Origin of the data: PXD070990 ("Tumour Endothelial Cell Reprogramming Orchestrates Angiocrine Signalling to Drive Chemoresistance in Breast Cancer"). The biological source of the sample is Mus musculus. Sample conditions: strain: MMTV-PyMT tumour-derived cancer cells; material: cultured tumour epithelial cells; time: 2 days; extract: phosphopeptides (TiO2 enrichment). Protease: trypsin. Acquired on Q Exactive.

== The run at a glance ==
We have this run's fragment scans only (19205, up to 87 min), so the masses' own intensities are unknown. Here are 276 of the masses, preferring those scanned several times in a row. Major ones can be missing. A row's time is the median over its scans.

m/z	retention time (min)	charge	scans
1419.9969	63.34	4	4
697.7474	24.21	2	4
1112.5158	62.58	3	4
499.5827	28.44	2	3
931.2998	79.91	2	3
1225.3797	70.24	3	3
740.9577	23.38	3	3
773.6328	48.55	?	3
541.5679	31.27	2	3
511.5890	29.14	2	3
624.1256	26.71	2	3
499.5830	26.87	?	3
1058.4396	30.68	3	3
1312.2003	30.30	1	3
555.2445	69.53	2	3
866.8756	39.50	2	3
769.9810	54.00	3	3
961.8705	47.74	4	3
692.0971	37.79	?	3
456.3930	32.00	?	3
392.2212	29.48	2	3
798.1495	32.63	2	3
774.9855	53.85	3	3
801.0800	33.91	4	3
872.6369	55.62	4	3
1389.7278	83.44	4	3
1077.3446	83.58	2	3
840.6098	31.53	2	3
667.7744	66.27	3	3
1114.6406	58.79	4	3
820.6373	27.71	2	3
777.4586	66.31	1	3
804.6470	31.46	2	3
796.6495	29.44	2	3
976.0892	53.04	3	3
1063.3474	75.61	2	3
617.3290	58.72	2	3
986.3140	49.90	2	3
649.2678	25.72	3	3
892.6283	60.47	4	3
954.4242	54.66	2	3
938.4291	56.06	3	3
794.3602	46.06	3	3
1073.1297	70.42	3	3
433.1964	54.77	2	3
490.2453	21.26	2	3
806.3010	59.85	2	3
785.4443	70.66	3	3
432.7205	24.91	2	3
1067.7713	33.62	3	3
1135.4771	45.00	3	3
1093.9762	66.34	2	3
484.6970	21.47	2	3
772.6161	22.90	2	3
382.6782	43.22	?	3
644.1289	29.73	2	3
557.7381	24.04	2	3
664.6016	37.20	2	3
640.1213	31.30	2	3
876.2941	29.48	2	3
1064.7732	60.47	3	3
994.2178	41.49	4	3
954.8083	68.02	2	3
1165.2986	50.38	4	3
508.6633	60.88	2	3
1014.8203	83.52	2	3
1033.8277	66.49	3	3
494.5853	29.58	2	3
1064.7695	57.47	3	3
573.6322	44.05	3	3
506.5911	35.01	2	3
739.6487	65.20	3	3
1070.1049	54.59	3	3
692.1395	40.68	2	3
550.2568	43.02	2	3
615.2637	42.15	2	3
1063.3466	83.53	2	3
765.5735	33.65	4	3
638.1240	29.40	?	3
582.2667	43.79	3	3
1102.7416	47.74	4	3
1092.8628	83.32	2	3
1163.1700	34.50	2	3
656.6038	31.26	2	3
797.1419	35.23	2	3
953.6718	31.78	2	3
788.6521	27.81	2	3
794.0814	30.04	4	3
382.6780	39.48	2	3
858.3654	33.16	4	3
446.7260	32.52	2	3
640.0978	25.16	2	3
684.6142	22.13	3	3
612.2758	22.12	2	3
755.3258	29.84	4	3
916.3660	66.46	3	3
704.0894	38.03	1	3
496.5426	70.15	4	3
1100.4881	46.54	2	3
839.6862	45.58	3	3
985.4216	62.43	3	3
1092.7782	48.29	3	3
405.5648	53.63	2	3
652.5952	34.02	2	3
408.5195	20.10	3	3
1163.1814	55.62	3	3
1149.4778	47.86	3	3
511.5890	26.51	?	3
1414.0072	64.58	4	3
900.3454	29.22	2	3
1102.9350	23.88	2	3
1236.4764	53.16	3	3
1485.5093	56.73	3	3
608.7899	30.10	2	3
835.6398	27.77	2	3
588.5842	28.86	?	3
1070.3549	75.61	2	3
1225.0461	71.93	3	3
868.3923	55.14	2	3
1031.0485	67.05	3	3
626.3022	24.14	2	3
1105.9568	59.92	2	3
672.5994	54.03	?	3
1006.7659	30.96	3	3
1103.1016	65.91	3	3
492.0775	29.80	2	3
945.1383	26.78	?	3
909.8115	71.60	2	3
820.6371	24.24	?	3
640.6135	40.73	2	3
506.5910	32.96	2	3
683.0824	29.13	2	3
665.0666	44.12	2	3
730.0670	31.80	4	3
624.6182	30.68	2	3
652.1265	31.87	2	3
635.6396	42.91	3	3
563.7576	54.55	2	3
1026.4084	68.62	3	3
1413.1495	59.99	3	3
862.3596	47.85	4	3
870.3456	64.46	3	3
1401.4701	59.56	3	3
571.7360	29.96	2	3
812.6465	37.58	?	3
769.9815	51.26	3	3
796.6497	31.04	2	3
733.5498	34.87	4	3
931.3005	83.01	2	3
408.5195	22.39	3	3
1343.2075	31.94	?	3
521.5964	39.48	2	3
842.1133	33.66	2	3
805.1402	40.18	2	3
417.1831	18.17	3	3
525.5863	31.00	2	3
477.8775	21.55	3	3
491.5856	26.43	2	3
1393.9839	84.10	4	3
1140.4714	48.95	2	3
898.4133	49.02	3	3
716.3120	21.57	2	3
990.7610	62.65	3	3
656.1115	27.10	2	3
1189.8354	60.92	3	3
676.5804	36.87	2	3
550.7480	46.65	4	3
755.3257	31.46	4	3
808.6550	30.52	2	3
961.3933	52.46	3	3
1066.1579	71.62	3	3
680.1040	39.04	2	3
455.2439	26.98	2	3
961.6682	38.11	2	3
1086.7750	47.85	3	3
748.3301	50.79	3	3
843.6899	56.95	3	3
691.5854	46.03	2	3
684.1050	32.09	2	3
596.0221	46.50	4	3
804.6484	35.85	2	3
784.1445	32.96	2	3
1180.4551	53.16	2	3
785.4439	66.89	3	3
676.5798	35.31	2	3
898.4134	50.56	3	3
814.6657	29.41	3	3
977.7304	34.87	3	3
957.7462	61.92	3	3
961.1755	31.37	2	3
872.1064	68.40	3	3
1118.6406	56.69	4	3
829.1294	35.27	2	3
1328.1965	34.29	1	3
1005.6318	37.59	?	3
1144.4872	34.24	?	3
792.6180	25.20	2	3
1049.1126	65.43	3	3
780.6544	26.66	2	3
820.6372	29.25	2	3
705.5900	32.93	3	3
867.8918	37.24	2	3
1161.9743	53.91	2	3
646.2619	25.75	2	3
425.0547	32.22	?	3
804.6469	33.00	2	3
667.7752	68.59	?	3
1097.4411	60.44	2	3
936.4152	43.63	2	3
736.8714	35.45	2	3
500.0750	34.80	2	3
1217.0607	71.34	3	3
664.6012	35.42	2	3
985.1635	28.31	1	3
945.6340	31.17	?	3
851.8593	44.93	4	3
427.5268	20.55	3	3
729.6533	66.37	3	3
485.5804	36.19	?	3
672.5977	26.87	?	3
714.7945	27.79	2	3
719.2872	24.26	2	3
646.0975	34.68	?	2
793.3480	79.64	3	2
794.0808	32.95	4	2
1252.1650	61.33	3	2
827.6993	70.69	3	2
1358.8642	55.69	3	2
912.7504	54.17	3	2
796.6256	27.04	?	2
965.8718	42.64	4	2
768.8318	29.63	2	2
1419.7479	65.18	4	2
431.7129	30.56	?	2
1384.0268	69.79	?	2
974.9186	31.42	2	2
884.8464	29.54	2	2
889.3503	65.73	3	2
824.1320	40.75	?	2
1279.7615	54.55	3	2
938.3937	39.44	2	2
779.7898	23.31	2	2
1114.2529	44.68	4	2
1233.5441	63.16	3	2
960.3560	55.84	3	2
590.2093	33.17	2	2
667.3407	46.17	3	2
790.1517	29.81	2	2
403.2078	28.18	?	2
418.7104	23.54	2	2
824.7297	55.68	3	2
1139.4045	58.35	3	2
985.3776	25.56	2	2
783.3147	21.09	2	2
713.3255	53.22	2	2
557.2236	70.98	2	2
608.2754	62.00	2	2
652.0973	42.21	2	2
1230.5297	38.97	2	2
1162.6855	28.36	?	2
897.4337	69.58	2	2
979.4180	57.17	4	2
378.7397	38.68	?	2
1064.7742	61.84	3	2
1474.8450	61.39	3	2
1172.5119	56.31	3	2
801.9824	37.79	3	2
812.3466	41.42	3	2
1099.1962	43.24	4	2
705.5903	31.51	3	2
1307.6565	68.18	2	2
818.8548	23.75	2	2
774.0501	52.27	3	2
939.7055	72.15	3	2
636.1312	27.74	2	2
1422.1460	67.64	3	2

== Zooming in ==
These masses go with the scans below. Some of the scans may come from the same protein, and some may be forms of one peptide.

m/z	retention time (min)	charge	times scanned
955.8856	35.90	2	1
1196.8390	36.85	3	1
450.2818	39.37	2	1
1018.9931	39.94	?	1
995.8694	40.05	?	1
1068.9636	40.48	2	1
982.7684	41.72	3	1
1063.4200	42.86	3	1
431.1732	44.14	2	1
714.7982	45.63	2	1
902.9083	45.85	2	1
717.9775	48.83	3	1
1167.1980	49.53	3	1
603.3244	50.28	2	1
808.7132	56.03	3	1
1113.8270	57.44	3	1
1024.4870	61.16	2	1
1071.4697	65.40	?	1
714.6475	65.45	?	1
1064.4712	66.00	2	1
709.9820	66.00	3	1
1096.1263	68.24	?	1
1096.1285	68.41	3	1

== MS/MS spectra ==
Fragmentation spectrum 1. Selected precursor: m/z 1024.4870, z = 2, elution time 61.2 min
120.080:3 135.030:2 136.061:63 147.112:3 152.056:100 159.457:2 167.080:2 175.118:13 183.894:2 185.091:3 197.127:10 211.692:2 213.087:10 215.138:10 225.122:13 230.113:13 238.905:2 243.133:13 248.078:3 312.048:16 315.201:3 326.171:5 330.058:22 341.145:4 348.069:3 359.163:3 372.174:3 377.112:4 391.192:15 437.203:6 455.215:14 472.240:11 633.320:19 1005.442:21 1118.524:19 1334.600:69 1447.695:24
Ranked matches:
#1 ELETQISELQEDLESER (0.99)
Peak labels:
| m/z | ion |
|---|---|
| 1334.600 | y11 |
| 1447.695 | y12 |
| 1005.442 | y8 |
| 633.320 | y5 |
| 1118.524 | y9 |
| 391.192 | y3 |
| 455.215 | b4-18 |
| 230.113 | int. TQ |
| 225.122 | b2-18 |
| 175.118 | y1 |
| 243.133 | b2 |
| 472.240 | int. LETQ |
| 215.138 | a2 |
| 372.174 | b3 |

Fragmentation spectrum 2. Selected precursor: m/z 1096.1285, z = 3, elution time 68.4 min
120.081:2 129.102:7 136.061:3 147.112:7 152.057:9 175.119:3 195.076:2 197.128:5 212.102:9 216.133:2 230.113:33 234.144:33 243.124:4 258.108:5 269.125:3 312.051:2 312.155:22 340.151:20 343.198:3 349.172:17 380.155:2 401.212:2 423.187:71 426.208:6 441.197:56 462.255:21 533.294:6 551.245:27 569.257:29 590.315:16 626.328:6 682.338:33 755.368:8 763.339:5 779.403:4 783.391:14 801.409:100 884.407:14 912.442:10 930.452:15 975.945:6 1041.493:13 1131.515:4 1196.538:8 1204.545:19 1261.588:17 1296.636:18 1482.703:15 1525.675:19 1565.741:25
Ranked matches:
#1 [Gln->pyro-Glu]-QDITQLEESIRADT[Phospho]PS[Phospho]GDEQEPNGALDSK (0.90)
#2 [Gln->pyro-Glu]-QDITQLEES[Phospho]IRADTPS[Phospho]GDEQEPNGALDSK (0.05)
Peak labels under the best match:
| m/z | ion |
|---|---|
| 801.409 | y8 |
| 423.187 | b4-18 |
| 441.197 | b4 |
| 230.113 | int. TQ |
| 234.144 | y2 |
| 682.338 | b6 |
| 569.257 | b5 |
| 551.245 | b5-18 |
| 1565.741 | b14-98 |
| 312.155 | a3 |
| 462.255 | y4 |
| 340.151 | b3 |
| 1525.675 | y15-98 |
| 1296.636 | b11 |
| 349.172 | y3 |
| 590.315 | y6 |
| 1482.703 | b13 |
| 930.452 | y9 |
| 783.391 | y8-18 |
| 1041.493 | y10-17 |
| 912.442 | y9-18 |
| 212.102 | int. PN |
| 129.102 | y1-18 |
| 147.112 | y1 |
| 533.294 | y5 |
| 258.108 | int. EQ |
| 763.339 | y15-98^2 |
| 343.198 | int. ITQ |
| 269.125 | int. PNG |
| 401.212 | y8^2 |
| 216.133 | y2-18 |

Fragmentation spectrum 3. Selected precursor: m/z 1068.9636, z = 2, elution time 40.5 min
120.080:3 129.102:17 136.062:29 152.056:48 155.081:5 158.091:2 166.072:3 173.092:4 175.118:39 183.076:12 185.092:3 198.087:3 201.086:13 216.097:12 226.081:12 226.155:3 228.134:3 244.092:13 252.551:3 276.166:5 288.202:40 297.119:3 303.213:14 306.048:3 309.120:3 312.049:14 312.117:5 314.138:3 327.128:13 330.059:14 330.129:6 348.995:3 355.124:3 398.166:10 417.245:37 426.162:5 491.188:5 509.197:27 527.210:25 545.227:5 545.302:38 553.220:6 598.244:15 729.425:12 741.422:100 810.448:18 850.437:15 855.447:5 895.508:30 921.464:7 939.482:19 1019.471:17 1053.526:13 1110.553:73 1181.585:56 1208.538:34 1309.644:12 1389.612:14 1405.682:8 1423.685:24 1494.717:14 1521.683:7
Ranked matches:
#1 EAENTANQAGNES[Phospho]PVQELR (0.99)
Peak labels:
| m/z | ion |
|---|---|
| 741.422 | y6 |
| 1110.553 | y10-98 |
| 1181.585 | y11-98 |
| 288.202 | y2 |
| 175.118 | y1 |
| 545.302 | y4 |
| 417.245 | y3 |
| 1208.538 | y10 |
| 527.210 | b5-18 |
| 1423.685 | y13-98 |
| 939.482 | y8-98 |
| 810.448 | y7-98 |
| 598.244 | b6-18 |
| 1389.612 | y12-18 |
| 1494.717 | y14-98 |
| 1053.526 | y9-98 |
| 201.086 | b2 |
| 244.092 | int. EN |
| 226.081 | int. EN-18 |
| 183.076 | b2-18 |
| 1309.644 | y12-98 |
| 216.097 | int. NT |
| 330.129 | b3 |
| 312.117 | b3-18 |
| 426.162 | b4-18 |
| 173.092 | a2 |
| 198.087 | int. NT-18 |
| 228.134 | int. VQ |
| 158.091 | y1-17 |

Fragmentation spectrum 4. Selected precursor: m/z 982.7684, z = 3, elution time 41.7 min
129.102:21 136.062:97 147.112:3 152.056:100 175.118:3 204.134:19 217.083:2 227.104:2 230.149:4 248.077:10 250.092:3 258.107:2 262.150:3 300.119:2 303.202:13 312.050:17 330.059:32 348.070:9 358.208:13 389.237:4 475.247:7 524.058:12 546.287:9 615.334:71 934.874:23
Ranked matches:
#1 TKQPANM[Oxidation]ILETGQESETTS[Phospho]EEAGDVGK (0.35)
#2 TKQPANM[Oxidation]ILETGQES[Phospho]ETTSEEAGDVGK (0.20)
#3 TKQPANM[Oxidation]ILETGQESET[Phospho]TSEEAGDVGK (0.15)
#4 TKQPANM[Oxidation]ILETGQESETT[Phospho]SEEAGDVGK (0.10)
Peak labels under the best match:
| m/z | ion |
|---|---|
| 129.102 | y1-18 |
| 204.134 | y2 |
| 303.202 | y3 |
| 358.208 | b3 |
| 546.287 | y6 |
| 475.247 | y5 |
| 230.149 | b2 |
| 147.112 | y1 |

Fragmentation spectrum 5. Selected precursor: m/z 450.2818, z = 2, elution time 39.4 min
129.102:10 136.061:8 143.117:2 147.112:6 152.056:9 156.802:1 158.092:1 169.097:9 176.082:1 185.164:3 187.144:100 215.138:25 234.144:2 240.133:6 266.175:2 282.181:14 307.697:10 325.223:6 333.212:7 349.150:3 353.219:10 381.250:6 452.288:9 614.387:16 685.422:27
Ranked matches:
#1 TIAPALVSK (0.85)
Peak labels:
| m/z | ion |
|---|---|
| 187.144 | a2 |
| 685.422 | y7 |
| 215.138 | b2 |
| 614.387 | y6 |
| 282.181 | int. IAP |
| 307.697 | y6^2 |
| 129.102 | y1-18 |
| 353.219 | int. IAPA |
| 169.097 | int. AP |
| 333.212 | y3 |
| 381.250 | int. PALV |
| 240.133 | int. APA |
| 147.112 | y1 |
| 234.144 | y2 |

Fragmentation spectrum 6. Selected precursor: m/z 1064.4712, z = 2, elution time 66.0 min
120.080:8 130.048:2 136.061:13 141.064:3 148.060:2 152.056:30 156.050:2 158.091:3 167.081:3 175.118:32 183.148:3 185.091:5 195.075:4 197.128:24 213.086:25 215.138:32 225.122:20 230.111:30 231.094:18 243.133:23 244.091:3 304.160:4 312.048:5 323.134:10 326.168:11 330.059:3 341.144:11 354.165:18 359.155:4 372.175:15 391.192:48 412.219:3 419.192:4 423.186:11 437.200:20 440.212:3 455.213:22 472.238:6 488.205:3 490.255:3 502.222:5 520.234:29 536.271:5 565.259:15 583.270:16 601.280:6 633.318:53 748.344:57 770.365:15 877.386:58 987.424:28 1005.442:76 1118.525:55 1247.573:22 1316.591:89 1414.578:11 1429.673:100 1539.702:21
Compared with scan 1, this peptide measures about 79.97 Da heavier. The peaks in common include scan 1's b2, b3, y1, y3, y5, y8 and y9. Moved by the same mass: that scan's y11 to 1414.578.
Ranked matches:
#1 ELETQIS[Phospho]ELQEDLESER (0.99)
Peak labels:
| m/z | ion |
|---|---|
| 1429.673 | y12-98 |
| 1316.591 | y11-98 |
| 1005.442 | y8 |
| 877.386 | y7 |
| 748.344 | y6 |
| 1118.525 | y9 |
| 633.318 | y5 |
| 391.192 | y3 |
| 215.138 | a2 |
| 175.118 | y1 |
| 230.111 | int. TQ |
| 520.234 | y4 |
| 987.424 | y8-18 |
| 213.086 | int. ET-18 |
| 243.133 | b2 |
| 455.213 | b4-18 |
| 1247.573 | y10 |
| 225.122 | b2-18 |
| 231.094 | int. ET |
| 354.165 | b3-18 |
| 583.270 | b5-18 |
| 372.175 | b3 |
| 1414.578 | y11 |
| 341.144 | int. ETQ-18 |
| 472.238 | int. LETQ |
| 601.280 | b5 |
| 502.222 | y4-18 |
| 304.160 | y2 |
| 359.155 | int. ETQ |
| 158.091 | y1-17 |

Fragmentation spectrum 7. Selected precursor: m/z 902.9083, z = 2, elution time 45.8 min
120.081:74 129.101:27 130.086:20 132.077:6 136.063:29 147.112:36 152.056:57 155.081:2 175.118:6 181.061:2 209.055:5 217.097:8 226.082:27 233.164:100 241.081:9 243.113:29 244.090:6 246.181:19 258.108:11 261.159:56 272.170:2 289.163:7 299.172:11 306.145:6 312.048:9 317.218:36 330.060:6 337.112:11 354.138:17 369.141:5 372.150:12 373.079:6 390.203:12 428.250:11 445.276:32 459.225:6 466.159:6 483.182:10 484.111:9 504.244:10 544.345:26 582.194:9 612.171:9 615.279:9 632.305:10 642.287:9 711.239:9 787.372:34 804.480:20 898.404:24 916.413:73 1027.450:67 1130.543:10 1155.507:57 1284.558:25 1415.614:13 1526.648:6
Ranked matches:
#1 FLENQEQEY[Phospho]VQAVK (0.99)
Peak labels:
| m/z | ion |
|---|---|
| 233.164 | a2 |
| 120.081 | imm. F |
| 916.413 | y7 |
| 1027.450 | y8-17 |
| 1155.507 | y9-18 |
| 261.159 | b2 |
| 147.112 | y1 |
| 317.218 | y3 |
| 787.372 | y6 |
| 445.276 | y4 |
| 226.082 | int. EN-18 |
| 129.101 | y1-18 |
| 544.345 | y5 |
| 1284.558 | y10-17 |
| 898.404 | y7-18 |
| 130.086 | y1-17 |
| 246.181 | y2 |
| 354.138 | int. ENQ-18 |
| 1415.614 | y11 |
| 372.150 | int. ENQ |
| 390.203 | b3 |
| 428.250 | y4-17 |
| 258.108 | int. QE |
| 299.172 | int. VQA |
| 504.244 | b4 |
| 632.305 | b5 |
| 615.279 | b5-17 |
| 642.287 | y10-18^2 |
| 1526.648 | y12-18 |
| 244.090 | int. EN |
| 373.079 | int. EY[Phospho] |

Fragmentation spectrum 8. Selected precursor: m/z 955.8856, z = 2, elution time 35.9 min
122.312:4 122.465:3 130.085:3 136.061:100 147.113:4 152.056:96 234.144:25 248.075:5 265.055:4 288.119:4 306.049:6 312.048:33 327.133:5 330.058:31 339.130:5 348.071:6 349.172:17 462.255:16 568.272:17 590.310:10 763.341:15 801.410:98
Relative to scan 2, this peptide measures about 1375.61 Da lighter. Shared peaks include that scan's y1, y2, y3, y4, y6 and y8.
Ranked matches:
#1 ADTPS[Phospho]GDEQEPNGALDSK (0.90)
Peak labels:
| m/z | ion |
|---|---|
| 801.410 | y8 |
| 234.144 | y2 |
| 568.272 | int. PNGALD |
| 349.172 | y3 |
| 462.255 | y4 |
| 763.341 | y15-98^2 |
| 590.310 | y6 |
| 288.119 | b3 |
| 147.113 | y1 |
| 130.085 | y1-17 |

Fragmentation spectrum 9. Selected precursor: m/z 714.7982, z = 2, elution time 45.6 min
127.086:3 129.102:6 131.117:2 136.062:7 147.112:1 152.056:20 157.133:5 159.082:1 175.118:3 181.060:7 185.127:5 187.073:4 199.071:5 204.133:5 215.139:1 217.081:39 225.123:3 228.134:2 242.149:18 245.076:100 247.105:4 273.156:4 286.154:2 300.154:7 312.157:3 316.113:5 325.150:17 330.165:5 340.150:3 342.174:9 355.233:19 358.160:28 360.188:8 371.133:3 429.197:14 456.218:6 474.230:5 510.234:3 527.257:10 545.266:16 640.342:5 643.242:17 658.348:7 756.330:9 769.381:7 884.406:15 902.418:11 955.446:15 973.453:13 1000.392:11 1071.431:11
Ranked matches:
#1 DELADEIANSS[Phospho]GK (0.95)
Peak labels:
| m/z | ion |
|---|---|
| 245.076 | b2 |
| 217.081 | a2 |
| 358.160 | b3 |
| 643.242 | y6 |
| 545.266 | y6-98 |
| 429.197 | b4 |
| 973.453 | y10-98 |
| 1000.392 | y9 |
| 1071.431 | y10 |
| 902.418 | y9-98 |
| 756.330 | y7 |
| 360.188 | y4-98 |
| 658.348 | y7-98 |
| 300.154 | int. LAD |
| 129.102 | y1-18 |
| 204.133 | y2 |
| 330.165 | a3 |
| 157.133 | int. LA-28 |
| 316.113 | int. ADE |
| 185.127 | int. LA |
| 474.230 | y5-98 |
| 273.156 | y3-98 |
| 340.150 | b3-18 |
| 371.133 | y3 |
| 147.112 | y1 |

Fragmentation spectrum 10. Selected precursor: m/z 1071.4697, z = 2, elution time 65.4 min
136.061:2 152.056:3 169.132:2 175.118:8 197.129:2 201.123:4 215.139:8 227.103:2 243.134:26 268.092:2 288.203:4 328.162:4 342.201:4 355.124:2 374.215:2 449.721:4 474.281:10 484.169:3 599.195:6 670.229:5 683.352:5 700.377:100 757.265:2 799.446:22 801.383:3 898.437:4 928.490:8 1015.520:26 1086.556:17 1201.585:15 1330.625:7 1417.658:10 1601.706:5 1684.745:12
Ranked matches:
#1 LEVTS[Phospho]DSEDASEVPEWLR (0.85)
#2 LEVT[Phospho]SDSEDASEVPEWLR (0.10)
Peak labels under the best match:
| m/z | ion |
|---|---|
| 700.377 | y5 |
| 243.134 | b2 |
| 1015.520 | y8 |
| 799.446 | y6 |
| 1086.556 | y9 |
| 1201.585 | y10 |
| 474.281 | y3 |
| 1417.658 | y12 |
| 928.490 | y7 |
| 175.118 | y1 |
| 215.139 | a2 |
| 1330.625 | y11 |
| 683.352 | y5-17 |
| 1601.706 | y14-98 |
| 201.123 | int. VT |
| 342.201 | b3 |
| 288.203 | y2 |
| 169.132 | int. VP-28 |
| 197.129 | int. VP |
| 227.103 | int. PE |

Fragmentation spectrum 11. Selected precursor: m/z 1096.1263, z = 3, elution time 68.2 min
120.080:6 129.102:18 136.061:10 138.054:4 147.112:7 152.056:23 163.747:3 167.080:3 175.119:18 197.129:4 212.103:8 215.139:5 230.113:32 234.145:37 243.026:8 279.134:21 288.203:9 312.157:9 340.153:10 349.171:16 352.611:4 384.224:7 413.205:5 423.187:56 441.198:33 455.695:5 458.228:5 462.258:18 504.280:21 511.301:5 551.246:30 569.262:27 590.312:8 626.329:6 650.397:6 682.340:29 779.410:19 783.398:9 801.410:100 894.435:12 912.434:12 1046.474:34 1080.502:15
Ranked matches:
#1 [Gln->pyro-Glu]-QDITQLEES[Phospho]IRADT[Phospho]PSGDEQEPNGALDSK (0.40)
#2 [Gln->pyro-Glu]-QDITQLEESIRADT[Phospho]PS[Phospho]GDEQEPNGALDSK (0.35)
#3 [Gln->pyro-Glu]-QDITQLEES[Phospho]IRADTPS[Phospho]GDEQEPNGALDSK (0.15)
Peak labels under the best match:
| m/z | ion |
|---|---|
| 801.410 | y8 |
| 423.187 | b4-18 |
| 234.145 | y2 |
| 441.198 | b4 |
| 230.113 | int. TQ |
| 551.246 | b5-18 |
| 682.340 | b6 |
| 569.262 | b5 |
| 462.258 | y4 |
| 129.102 | y1-18 |
| 349.171 | y3 |
| 912.434 | y9-18 |
| 340.153 | b3 |
| 312.157 | a3 |
| 783.398 | y8-18 |
| 212.103 | int. PN |
| 590.312 | y6 |
| 147.112 | y1 |
| 413.205 | a4 |
| 215.139 | int. IT |
| 197.129 | int. IT-18 |

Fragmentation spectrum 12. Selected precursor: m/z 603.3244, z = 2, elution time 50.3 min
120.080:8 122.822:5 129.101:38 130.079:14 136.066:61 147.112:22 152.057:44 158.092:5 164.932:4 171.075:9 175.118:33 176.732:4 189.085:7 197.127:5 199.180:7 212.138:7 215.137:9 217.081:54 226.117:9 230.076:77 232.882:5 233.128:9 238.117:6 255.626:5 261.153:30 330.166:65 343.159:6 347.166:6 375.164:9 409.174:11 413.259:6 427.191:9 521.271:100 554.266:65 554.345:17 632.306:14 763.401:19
Ranked matches:
#1 TDLLLEPYNK (0.95)
Peak labels:
| m/z | ion |
|---|---|
| 521.271 | y4 |
| 330.166 | b3 |
| 217.081 | b2 |
| 129.101 | y1-18 |
| 261.153 | y2 |
| 147.112 | y1 |
| 763.401 | y6 |
| 632.306 | y5-18 |
| 375.164 | int. PYN |
| 189.085 | a2 |

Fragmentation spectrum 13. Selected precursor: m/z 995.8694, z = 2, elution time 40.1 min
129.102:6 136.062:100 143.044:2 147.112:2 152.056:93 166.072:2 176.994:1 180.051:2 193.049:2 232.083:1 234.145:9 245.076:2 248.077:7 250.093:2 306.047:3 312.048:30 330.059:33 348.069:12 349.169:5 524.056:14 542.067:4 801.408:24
Against scan 8, this peptide measures about 79.97 Da heavier. The peaks in common include that scan's y1, y2, y3 and y8.
Ranked matches:
#1 ADT[Phospho]PS[Phospho]GDEQEPNGALDSK (0.60)
Peak labels:
| m/z | ion |
|---|---|
| 801.408 | y8 |
| 234.145 | y2 |
| 129.102 | y1-18 |
| 349.169 | y3 |
| 147.112 | y1 |

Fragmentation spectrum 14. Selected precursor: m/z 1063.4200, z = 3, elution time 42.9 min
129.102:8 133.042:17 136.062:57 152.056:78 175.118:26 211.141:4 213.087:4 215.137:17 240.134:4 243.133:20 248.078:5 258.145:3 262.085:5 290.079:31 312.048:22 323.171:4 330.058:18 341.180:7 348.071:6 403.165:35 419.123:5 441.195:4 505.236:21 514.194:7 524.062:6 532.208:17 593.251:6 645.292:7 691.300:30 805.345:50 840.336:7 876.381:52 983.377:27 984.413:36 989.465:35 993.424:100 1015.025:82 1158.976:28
Ranked matches:
#1 LEC[Carbamidomethyl]ELESEDPDKGGNES[Phospho]DDLANGETGGDR (0.90)
Peak labels:
| m/z | ion |
|---|---|
| 993.424 | y20-98^2 |
| 876.381 | y9 |
| 805.345 | y8 |
| 403.165 | b3 |
| 989.465 | y10 |
| 290.079 | int. EC[Carbamidomethyl] |
| 691.300 | y7 |
| 1158.976 | y23-98^2 |
| 175.118 | y1 |
| 505.236 | y5 |
| 243.133 | b2 |
| 532.208 | b4 |
| 215.137 | a2 |
| 133.042 | imm. C(cam) |
| 514.194 | b4-18 |
| 341.180 | int. PDK |
| 645.292 | b5 |
| 262.085 | int. EC[Carbamidomethyl]-28 |
| 419.123 | int. EC[Carbamidomethyl]E |
| 213.087 | int. DP |

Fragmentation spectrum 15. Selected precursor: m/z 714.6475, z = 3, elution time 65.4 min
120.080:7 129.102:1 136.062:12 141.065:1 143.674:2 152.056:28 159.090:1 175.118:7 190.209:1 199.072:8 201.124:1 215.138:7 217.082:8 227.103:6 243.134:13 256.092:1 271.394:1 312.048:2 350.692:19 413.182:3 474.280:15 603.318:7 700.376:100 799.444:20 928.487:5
Ranked matches:
#1 LEVTSDS[Phospho]EDASEVPEWLR (0.30)
#2 LEVTS[Phospho]DSEDASEVPEWLR (0.25)
#3 LEVTSDSEDAS[Phospho]EVPEWLR (0.20)
#4 LEVT[Phospho]SDSEDASEVPEWLR (0.15)
Peak labels under the best match:
| m/z | ion |
|---|---|
| 700.376 | y5 |
| 799.444 | y6 |
| 350.692 | y5^2 |
| 474.280 | y3 |
| 243.134 | b2 |
| 217.082 | int. SE |
| 199.072 | int. SE-18 |
| 603.318 | y4 |
| 175.118 | y1 |
| 215.138 | a2 |
| 227.103 | int. PE |
| 928.487 | y7 |
| 413.182 | int. PEW |
| 201.124 | int. VT |
| 159.090 | imm. W |

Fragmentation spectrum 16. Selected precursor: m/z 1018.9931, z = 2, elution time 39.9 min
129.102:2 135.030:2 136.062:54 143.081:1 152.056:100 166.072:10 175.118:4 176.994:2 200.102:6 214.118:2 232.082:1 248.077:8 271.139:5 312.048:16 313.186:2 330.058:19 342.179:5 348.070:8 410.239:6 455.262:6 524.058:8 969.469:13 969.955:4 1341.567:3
Ranked matches:
#1 AAAQLLQSQAQQS[Phospho]GAQQTK (0.45)
#2 AAAQLLQSQAQQSGAQQT[Phospho]K (0.30)
#3 AAAQLLQS[Phospho]QAQQSGAQQTK (0.10)
Peak labels under the best match:
| m/z | ion |
|---|---|
| 455.262 | b5 |
| 342.179 | b4 |
| 1341.567 | y12 |
| 129.102 | y1-18 |
| 214.118 | b3 |
| 143.081 | b2 |

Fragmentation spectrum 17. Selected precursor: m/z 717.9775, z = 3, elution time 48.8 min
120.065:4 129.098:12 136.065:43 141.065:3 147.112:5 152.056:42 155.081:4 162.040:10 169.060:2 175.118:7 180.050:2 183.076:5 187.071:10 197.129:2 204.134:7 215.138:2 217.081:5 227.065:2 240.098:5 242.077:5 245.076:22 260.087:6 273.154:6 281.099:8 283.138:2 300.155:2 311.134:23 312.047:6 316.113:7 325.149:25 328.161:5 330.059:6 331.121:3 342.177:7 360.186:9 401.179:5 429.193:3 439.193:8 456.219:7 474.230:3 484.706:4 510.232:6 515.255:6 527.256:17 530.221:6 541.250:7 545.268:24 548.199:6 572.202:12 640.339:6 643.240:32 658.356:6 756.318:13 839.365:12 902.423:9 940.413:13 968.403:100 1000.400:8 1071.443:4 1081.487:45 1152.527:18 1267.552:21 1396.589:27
Relative to scan 9, this peptide measures about 723.33 Da heavier. Recurring here: that scan's y1, y2, y6, y7, y9 and y10. Shifted by that mass: scan 9's b2 to 968.403 (b8 here), b3 to 1081.487 (b9 here), b4 to 1152.527 (b10 here).
Ranked matches:
#1 [Gln->pyro-Glu]-QAQQERDELADEIANSS[Phospho]GK (0.85)
#2 [Gln->pyro-Glu]-QAQQERDELADEIANS[Phospho]SGK (0.15)
Peak labels under the best match:
| m/z | ion |
|---|---|
| 968.403 | b8 |
| 1081.487 | b9 |
| 643.240 | y6 |
| 1396.589 | b12 |
| 545.268 | y6-98 |
| 311.134 | b3 |
| 245.076 | int. DE |
| 1267.552 | b11 |
| 1152.527 | b10 |
| 940.413 | a8 |
| 756.318 | y7 |
| 839.365 | b7 |
| 572.202 | y5 |
| 187.071 | int. AD |
| 902.423 | y9-98 |
| 360.186 | y4-98 |
| 1000.400 | y9 |
| 439.193 | b4 |
| 204.134 | y2 |
| 316.113 | int. ADE |
| 541.250 | b9^2 |
| 273.154 | y3-98 |
| 658.356 | y7-98 |
| 530.221 | int. ERDE |
| 401.179 | int. ERD |
| 328.161 | int. AQQ |
| 183.076 | b2 |
| 217.081 | int. DE-28 |
| 147.112 | y1 |
| 155.081 | a2 |
| 484.706 | b8^2 |
| 1071.443 | y10 |
| 474.230 | y5-98 |
| 227.065 | int. DE-18 |
| 300.155 | int. LAD |
| 283.138 | a3 |

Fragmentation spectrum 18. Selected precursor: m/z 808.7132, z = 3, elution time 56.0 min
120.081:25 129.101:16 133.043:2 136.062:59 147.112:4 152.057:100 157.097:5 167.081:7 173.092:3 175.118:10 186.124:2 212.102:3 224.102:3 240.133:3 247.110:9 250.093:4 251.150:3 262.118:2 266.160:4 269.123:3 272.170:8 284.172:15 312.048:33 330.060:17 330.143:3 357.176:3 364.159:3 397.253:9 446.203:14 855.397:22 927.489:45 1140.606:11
Ranked matches:
#1 GGPGSAVS[Phospho]PYPSFNVSSDVAALHK (0.65)
#2 GGPGS[Phospho]AVSPYPSFNVSSDVAALHK (0.15)
#3 GGPGSAVSPYPS[Phospho]FNVSSDVAALHK (0.05)
Peak labels under the best match:
| m/z | ion |
|---|---|
| 927.489 | y9 |
| 120.081 | imm. F |
| 855.397 | b10-98 |
| 129.101 | y1-18 |
| 284.172 | y2 |
| 446.203 | int. PSFN |
| 1140.606 | y11 |
| 397.253 | y3 |
| 147.112 | y1 |
| 266.160 | y2-18 |
| 269.123 | b4 |
| 212.102 | b3 |
| 357.176 | int. DVAA |

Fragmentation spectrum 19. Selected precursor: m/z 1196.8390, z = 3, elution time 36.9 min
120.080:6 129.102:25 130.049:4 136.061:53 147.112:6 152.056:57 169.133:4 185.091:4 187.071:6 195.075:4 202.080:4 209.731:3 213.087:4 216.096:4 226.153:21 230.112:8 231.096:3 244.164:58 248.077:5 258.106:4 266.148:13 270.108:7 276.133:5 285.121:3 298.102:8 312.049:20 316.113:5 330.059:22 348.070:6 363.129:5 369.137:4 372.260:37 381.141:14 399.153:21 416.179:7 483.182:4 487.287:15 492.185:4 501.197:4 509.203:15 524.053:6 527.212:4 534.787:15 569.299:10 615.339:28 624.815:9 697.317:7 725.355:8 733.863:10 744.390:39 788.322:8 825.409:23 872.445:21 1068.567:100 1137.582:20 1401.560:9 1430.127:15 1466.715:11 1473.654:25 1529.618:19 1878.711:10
Ranked matches:
#1 EGETQSGTFEHESQSDFQNSQS[Phospho]PVQEQDKPK (0.90)
Peak labels:
| m/z | ion |
|---|---|
| 1068.567 | y9 |
| 244.164 | y2 |
| 744.390 | y6 |
| 372.260 | y3 |
| 615.339 | y5 |
| 1473.654 | y26-98^2 |
| 129.102 | y1-18 |
| 399.153 | b4-18 |
| 872.445 | y7 |
| 226.153 | y2-18 |
| 1137.582 | y10-98 |
| 1529.618 | b14-18 |
| 534.787 | y9^2 |
| 487.287 | y4 |
| 1466.715 | y13-98 |
| 733.863 | y13-98^2 |
| 569.299 | y10-98^2 |
| 1401.560 | b13-18 |
| 230.112 | int. TQ |
| 298.102 | b3-18 |
| 697.317 | int. PVQEQD |
| 416.179 | int. GETQ |
| 187.071 | b2 |
| 120.080 | imm. F |
| 147.112 | y1 |
| 276.133 | int. FQ |
| 316.113 | b3 |
| 213.087 | int. ET-18 |
| 527.212 | b5-18 |
| 492.185 | int. QS[Phospho]PV |
| 483.182 | int. EHES |
| 216.096 | int. QS |
| 202.080 | int. NS |
| 258.106 | int. QE |
| 231.096 | int. ET |

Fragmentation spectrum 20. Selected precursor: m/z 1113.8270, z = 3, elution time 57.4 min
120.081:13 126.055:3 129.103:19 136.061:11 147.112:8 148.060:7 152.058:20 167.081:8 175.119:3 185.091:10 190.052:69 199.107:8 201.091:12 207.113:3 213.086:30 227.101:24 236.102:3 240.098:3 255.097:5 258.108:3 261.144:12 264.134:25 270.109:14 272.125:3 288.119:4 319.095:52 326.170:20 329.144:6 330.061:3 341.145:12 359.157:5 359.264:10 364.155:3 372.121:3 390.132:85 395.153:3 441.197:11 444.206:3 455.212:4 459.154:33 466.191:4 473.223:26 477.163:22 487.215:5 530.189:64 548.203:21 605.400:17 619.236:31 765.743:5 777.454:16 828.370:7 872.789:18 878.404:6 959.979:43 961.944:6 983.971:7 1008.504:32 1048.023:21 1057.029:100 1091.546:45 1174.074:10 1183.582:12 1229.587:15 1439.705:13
Ranked matches:
#1 [Acetyl]-M[Oxidation]EASAAEQPSS[Phospho]PPPPLGDHC[Carbamidomethyl]IHDGDFVVLK (0.90)
#2 [Acetyl]-M[Oxidation]EASAAEQPS[Phospho]SPPPPLGDHC[Carbamidomethyl]IHDGDFVVLK (0.10)
Peak labels under the best match:
| m/z | ion |
|---|---|
| 1057.029 | y19^2 |
| 390.132 | b3 |
| 190.052 | b1 |
| 530.189 | b5-18 |
| 319.095 | b2 |
| 1091.546 | y20-98^2 |
| 959.979 | y17^2 |
| 459.154 | b4-18 |
| 1008.504 | y18^2 |
| 619.236 | b6 |
| 477.163 | b4 |
| 1048.023 | y19-18^2 |
| 548.203 | b5 |
| 129.103 | y1-18 |
| 605.400 | y5 |
| 777.454 | y7 |
| 270.109 | int. EAS-18 |
| 1439.705 | y12 |
| 120.081 | imm. F |
| 1183.582 | y22-98^2 |
| 359.264 | y3 |
| 185.091 | int. PS |
| 147.112 | y1 |
| 167.081 | int. PS-18 |
| 329.144 | int. AEQ |
| 359.157 | int. EASA |
| 255.097 | b2-64 |
| 288.119 | int. EAS |
| 258.108 | int. EQ |
| 240.098 | int. EQ-18 |
| 372.121 | b3-18 |
| 272.125 | int. AAE |

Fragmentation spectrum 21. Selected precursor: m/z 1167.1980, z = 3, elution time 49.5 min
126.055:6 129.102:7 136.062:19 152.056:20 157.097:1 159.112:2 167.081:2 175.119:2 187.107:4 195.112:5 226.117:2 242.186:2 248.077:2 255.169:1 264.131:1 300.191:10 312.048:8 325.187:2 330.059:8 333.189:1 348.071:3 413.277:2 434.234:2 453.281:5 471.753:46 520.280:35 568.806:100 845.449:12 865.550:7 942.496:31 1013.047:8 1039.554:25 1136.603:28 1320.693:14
Ranked matches:
#1 SVLLKPQVPEDDDDS[Phospho]DTDEPSPPPPSGVATSAR isolated at M+1 (0.55)
#2 SVLLKPQVPEDDDDSDT[Phospho]DEPSPPPPSGVATSAR isolated at M+1 (0.30)
Peak labels under the best match:
| m/z | ion |
|---|---|
| 568.806 | y12^2 |
| 471.753 | y10^2 |
| 520.280 | y11^2 |
| 942.496 | y10 |
| 1136.603 | y12 |
| 1039.554 | y11 |
| 1320.693 | y14 |
| 845.449 | y9 |
| 300.191 | b3 |
| 865.550 | b8 |
| 129.102 | int. GV-28 |
| 453.281 | int. KPQV |
| 195.112 | int. PP |
| 187.107 | b2 |
| 175.119 | y1 |
| 325.187 | int. PQV |
| 413.277 | b4 |
| 434.234 | y4 |
| 226.117 | int. PQ |
| 242.186 | int. LK |
| 159.112 | a2 |
| 333.189 | y3 |
| 157.097 | int. GV |

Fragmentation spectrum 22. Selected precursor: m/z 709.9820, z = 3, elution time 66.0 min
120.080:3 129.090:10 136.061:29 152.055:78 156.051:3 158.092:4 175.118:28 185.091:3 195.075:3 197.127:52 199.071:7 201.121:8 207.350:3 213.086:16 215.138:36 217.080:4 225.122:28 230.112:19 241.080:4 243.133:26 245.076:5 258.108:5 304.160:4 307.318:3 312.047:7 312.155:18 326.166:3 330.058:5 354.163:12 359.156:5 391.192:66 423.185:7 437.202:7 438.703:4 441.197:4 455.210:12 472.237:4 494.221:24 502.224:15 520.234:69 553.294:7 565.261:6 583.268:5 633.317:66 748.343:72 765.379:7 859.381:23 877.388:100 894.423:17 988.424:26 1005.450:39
Same neutral mass as scan 6, at another charge and at about the same time. Shared peaks include scan 6's y1, y2, y3, y4, y5, y6, y7 and y8.
Ranked matches:
#1 ELETQIS[Phospho]ELQEDLESER (0.90)
#2 ELET[Phospho]QISELQEDLESER (0.10)
Peak labels under the best match:
| m/z | ion |
|---|---|
| 877.388 | y7 |
| 748.343 | y6 |
| 520.234 | y4 |
| 633.317 | y5 |
| 391.192 | y3 |
| 1005.450 | y8 |
| 215.138 | a2 |
| 225.122 | b2-18 |
| 175.118 | y1 |
| 243.133 | b2 |
| 988.424 | y8-17 |
| 494.221 | y8-18^2 |
| 859.381 | y7-18 |
| 230.112 | int. TQ |
| 502.224 | y4-18 |
| 354.163 | b3-18 |
| 455.210 | b4-18 |
| 199.071 | int. ES-18 |
| 245.076 | int. ED |
| 583.268 | b5-18 |
| 359.156 | int. ETQ |
| 258.108 | int. QE |
| 158.092 | y1-17 |
| 472.237 | int. LETQ |
| 217.080 | int. ES |
| 304.160 | y2 |

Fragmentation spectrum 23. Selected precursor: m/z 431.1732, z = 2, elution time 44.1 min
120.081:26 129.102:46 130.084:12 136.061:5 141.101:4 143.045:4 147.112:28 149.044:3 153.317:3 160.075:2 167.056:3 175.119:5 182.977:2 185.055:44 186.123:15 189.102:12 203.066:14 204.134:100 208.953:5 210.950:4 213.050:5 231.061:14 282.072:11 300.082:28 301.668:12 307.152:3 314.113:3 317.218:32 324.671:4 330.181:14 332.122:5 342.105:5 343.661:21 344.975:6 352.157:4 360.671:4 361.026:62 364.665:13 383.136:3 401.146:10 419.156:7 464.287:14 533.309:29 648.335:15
Ranked matches:
#1 DDS[Phospho]FLGK (0.99)
Peak labels:
| m/z | ion |
|---|---|
| 204.134 | y2 |
| 129.102 | y1-18 |
| 317.218 | y3 |
| 533.309 | y5-98 |
| 300.082 | b3-98 |
| 147.112 | y1 |
| 120.081 | imm. F |
| 186.123 | y2-18 |
| 648.335 | y6-98 |
| 464.287 | y4 |
| 231.061 | b2 |
| 203.066 | a2 |
| 130.084 | y1-17 |
| 213.050 | b2-18 |
| 324.671 | y6-98^2 |

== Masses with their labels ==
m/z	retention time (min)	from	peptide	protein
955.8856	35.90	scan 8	ADTPS[Phospho]GDEQEPNGALDSK	Srpk1
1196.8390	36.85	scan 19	EGETQSGTFEHESQSDFQNSQS[Phospho]PVQEQDKPK	Rbm6
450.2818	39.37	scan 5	TIAPALVSK	Eno1
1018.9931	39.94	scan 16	AAAQLLQSQAQQS[Phospho]GAQQTK (site uncertain)	Septin11
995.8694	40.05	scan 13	ADT[Phospho]PS[Phospho]GDEQEPNGALDSK (uncertain)	Srpk1, if the peptide is right
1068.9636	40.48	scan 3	EAENTANQAGNES[Phospho]PVQELR	Wdr44
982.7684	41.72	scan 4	TKQPANM[Oxidation]ILETGQESETTS[Phospho]EEAGDVGK (only a guess)	Mia3, if the peptide is right
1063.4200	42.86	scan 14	LEC[Carbamidomethyl]ELESEDPDKGGNES[Phospho]DDLANGETGGDR	Mia3
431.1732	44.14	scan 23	DDS[Phospho]FLGK	Parva
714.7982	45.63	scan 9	DELADEIANSS[Phospho]GK	Myh9
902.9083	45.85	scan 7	FLENQEQEY[Phospho]VQAVK	Anxa1
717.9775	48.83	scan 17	[Gln->pyro-Glu]-QAQQERDELADEIANSS[Phospho]GK (site uncertain)	Myh9
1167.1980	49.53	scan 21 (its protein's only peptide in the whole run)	SVLLKPQVPEDDDDS[Phospho]DTDEPSPPPPSGVATSAR isolated at M+1 (site uncertain)	Mlxip (rests on one peptide)
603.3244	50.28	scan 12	TDLLLEPYNK	Myh9
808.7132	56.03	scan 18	GGPGSAVS[Phospho]PYPSFNVSSDVAALHK (site uncertain)	Anxa1
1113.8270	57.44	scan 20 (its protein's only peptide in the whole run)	[Acetyl]-M[Oxidation]EASAAEQPSS[Phospho]PPPPLGDHC[Carbamidomethyl]IHDGDFVVLK (site uncertain)	Trmt6 (rests on one peptide)
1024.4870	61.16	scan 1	ELETQISELQEDLESER	Myh9
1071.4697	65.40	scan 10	LEVTS[Phospho]DSEDASEVPEWLR (site uncertain)	Kif13b
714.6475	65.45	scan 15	LEVTSDS[Phospho]EDASEVPEWLR (site uncertain)	Kif13b
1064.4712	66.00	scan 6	ELETQIS[Phospho]ELQEDLESER	Myh9
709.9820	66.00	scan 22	ELETQIS[Phospho]ELQEDLESER (site uncertain)	Myh9
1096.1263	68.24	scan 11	[Gln->pyro-Glu]-QDITQLEES[Phospho]IRADT[Phospho]PSGDEQEPNGALDSK (site uncertain)	Srpk1
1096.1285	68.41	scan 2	[Gln->pyro-Glu]-QDITQLEESIRADT[Phospho]PS[Phospho]GDEQEPNGALDSK (site uncertain)	Srpk1

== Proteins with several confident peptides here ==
- Scans 1, 6, 9, 12, 17 and 22: 4 peptides of Myosin-9 (Myh9, Q8VDD5). These scans cover residues 290-299, 1108-1124 and 1698-1716 of its 1960 residues.
- Scans 2, 8 and 11: 2 peptides of SRSF protein kinase 1 (Srpk1, O70551). These scans cover residues 435-463 of its 648 residues. Scan 13 may belong here too.
- Scans 7 and 18: 2 peptides of Annexin A1 (Anxa1, P10107). These scans cover residues 13-26 and 30-53 of its 346 residues.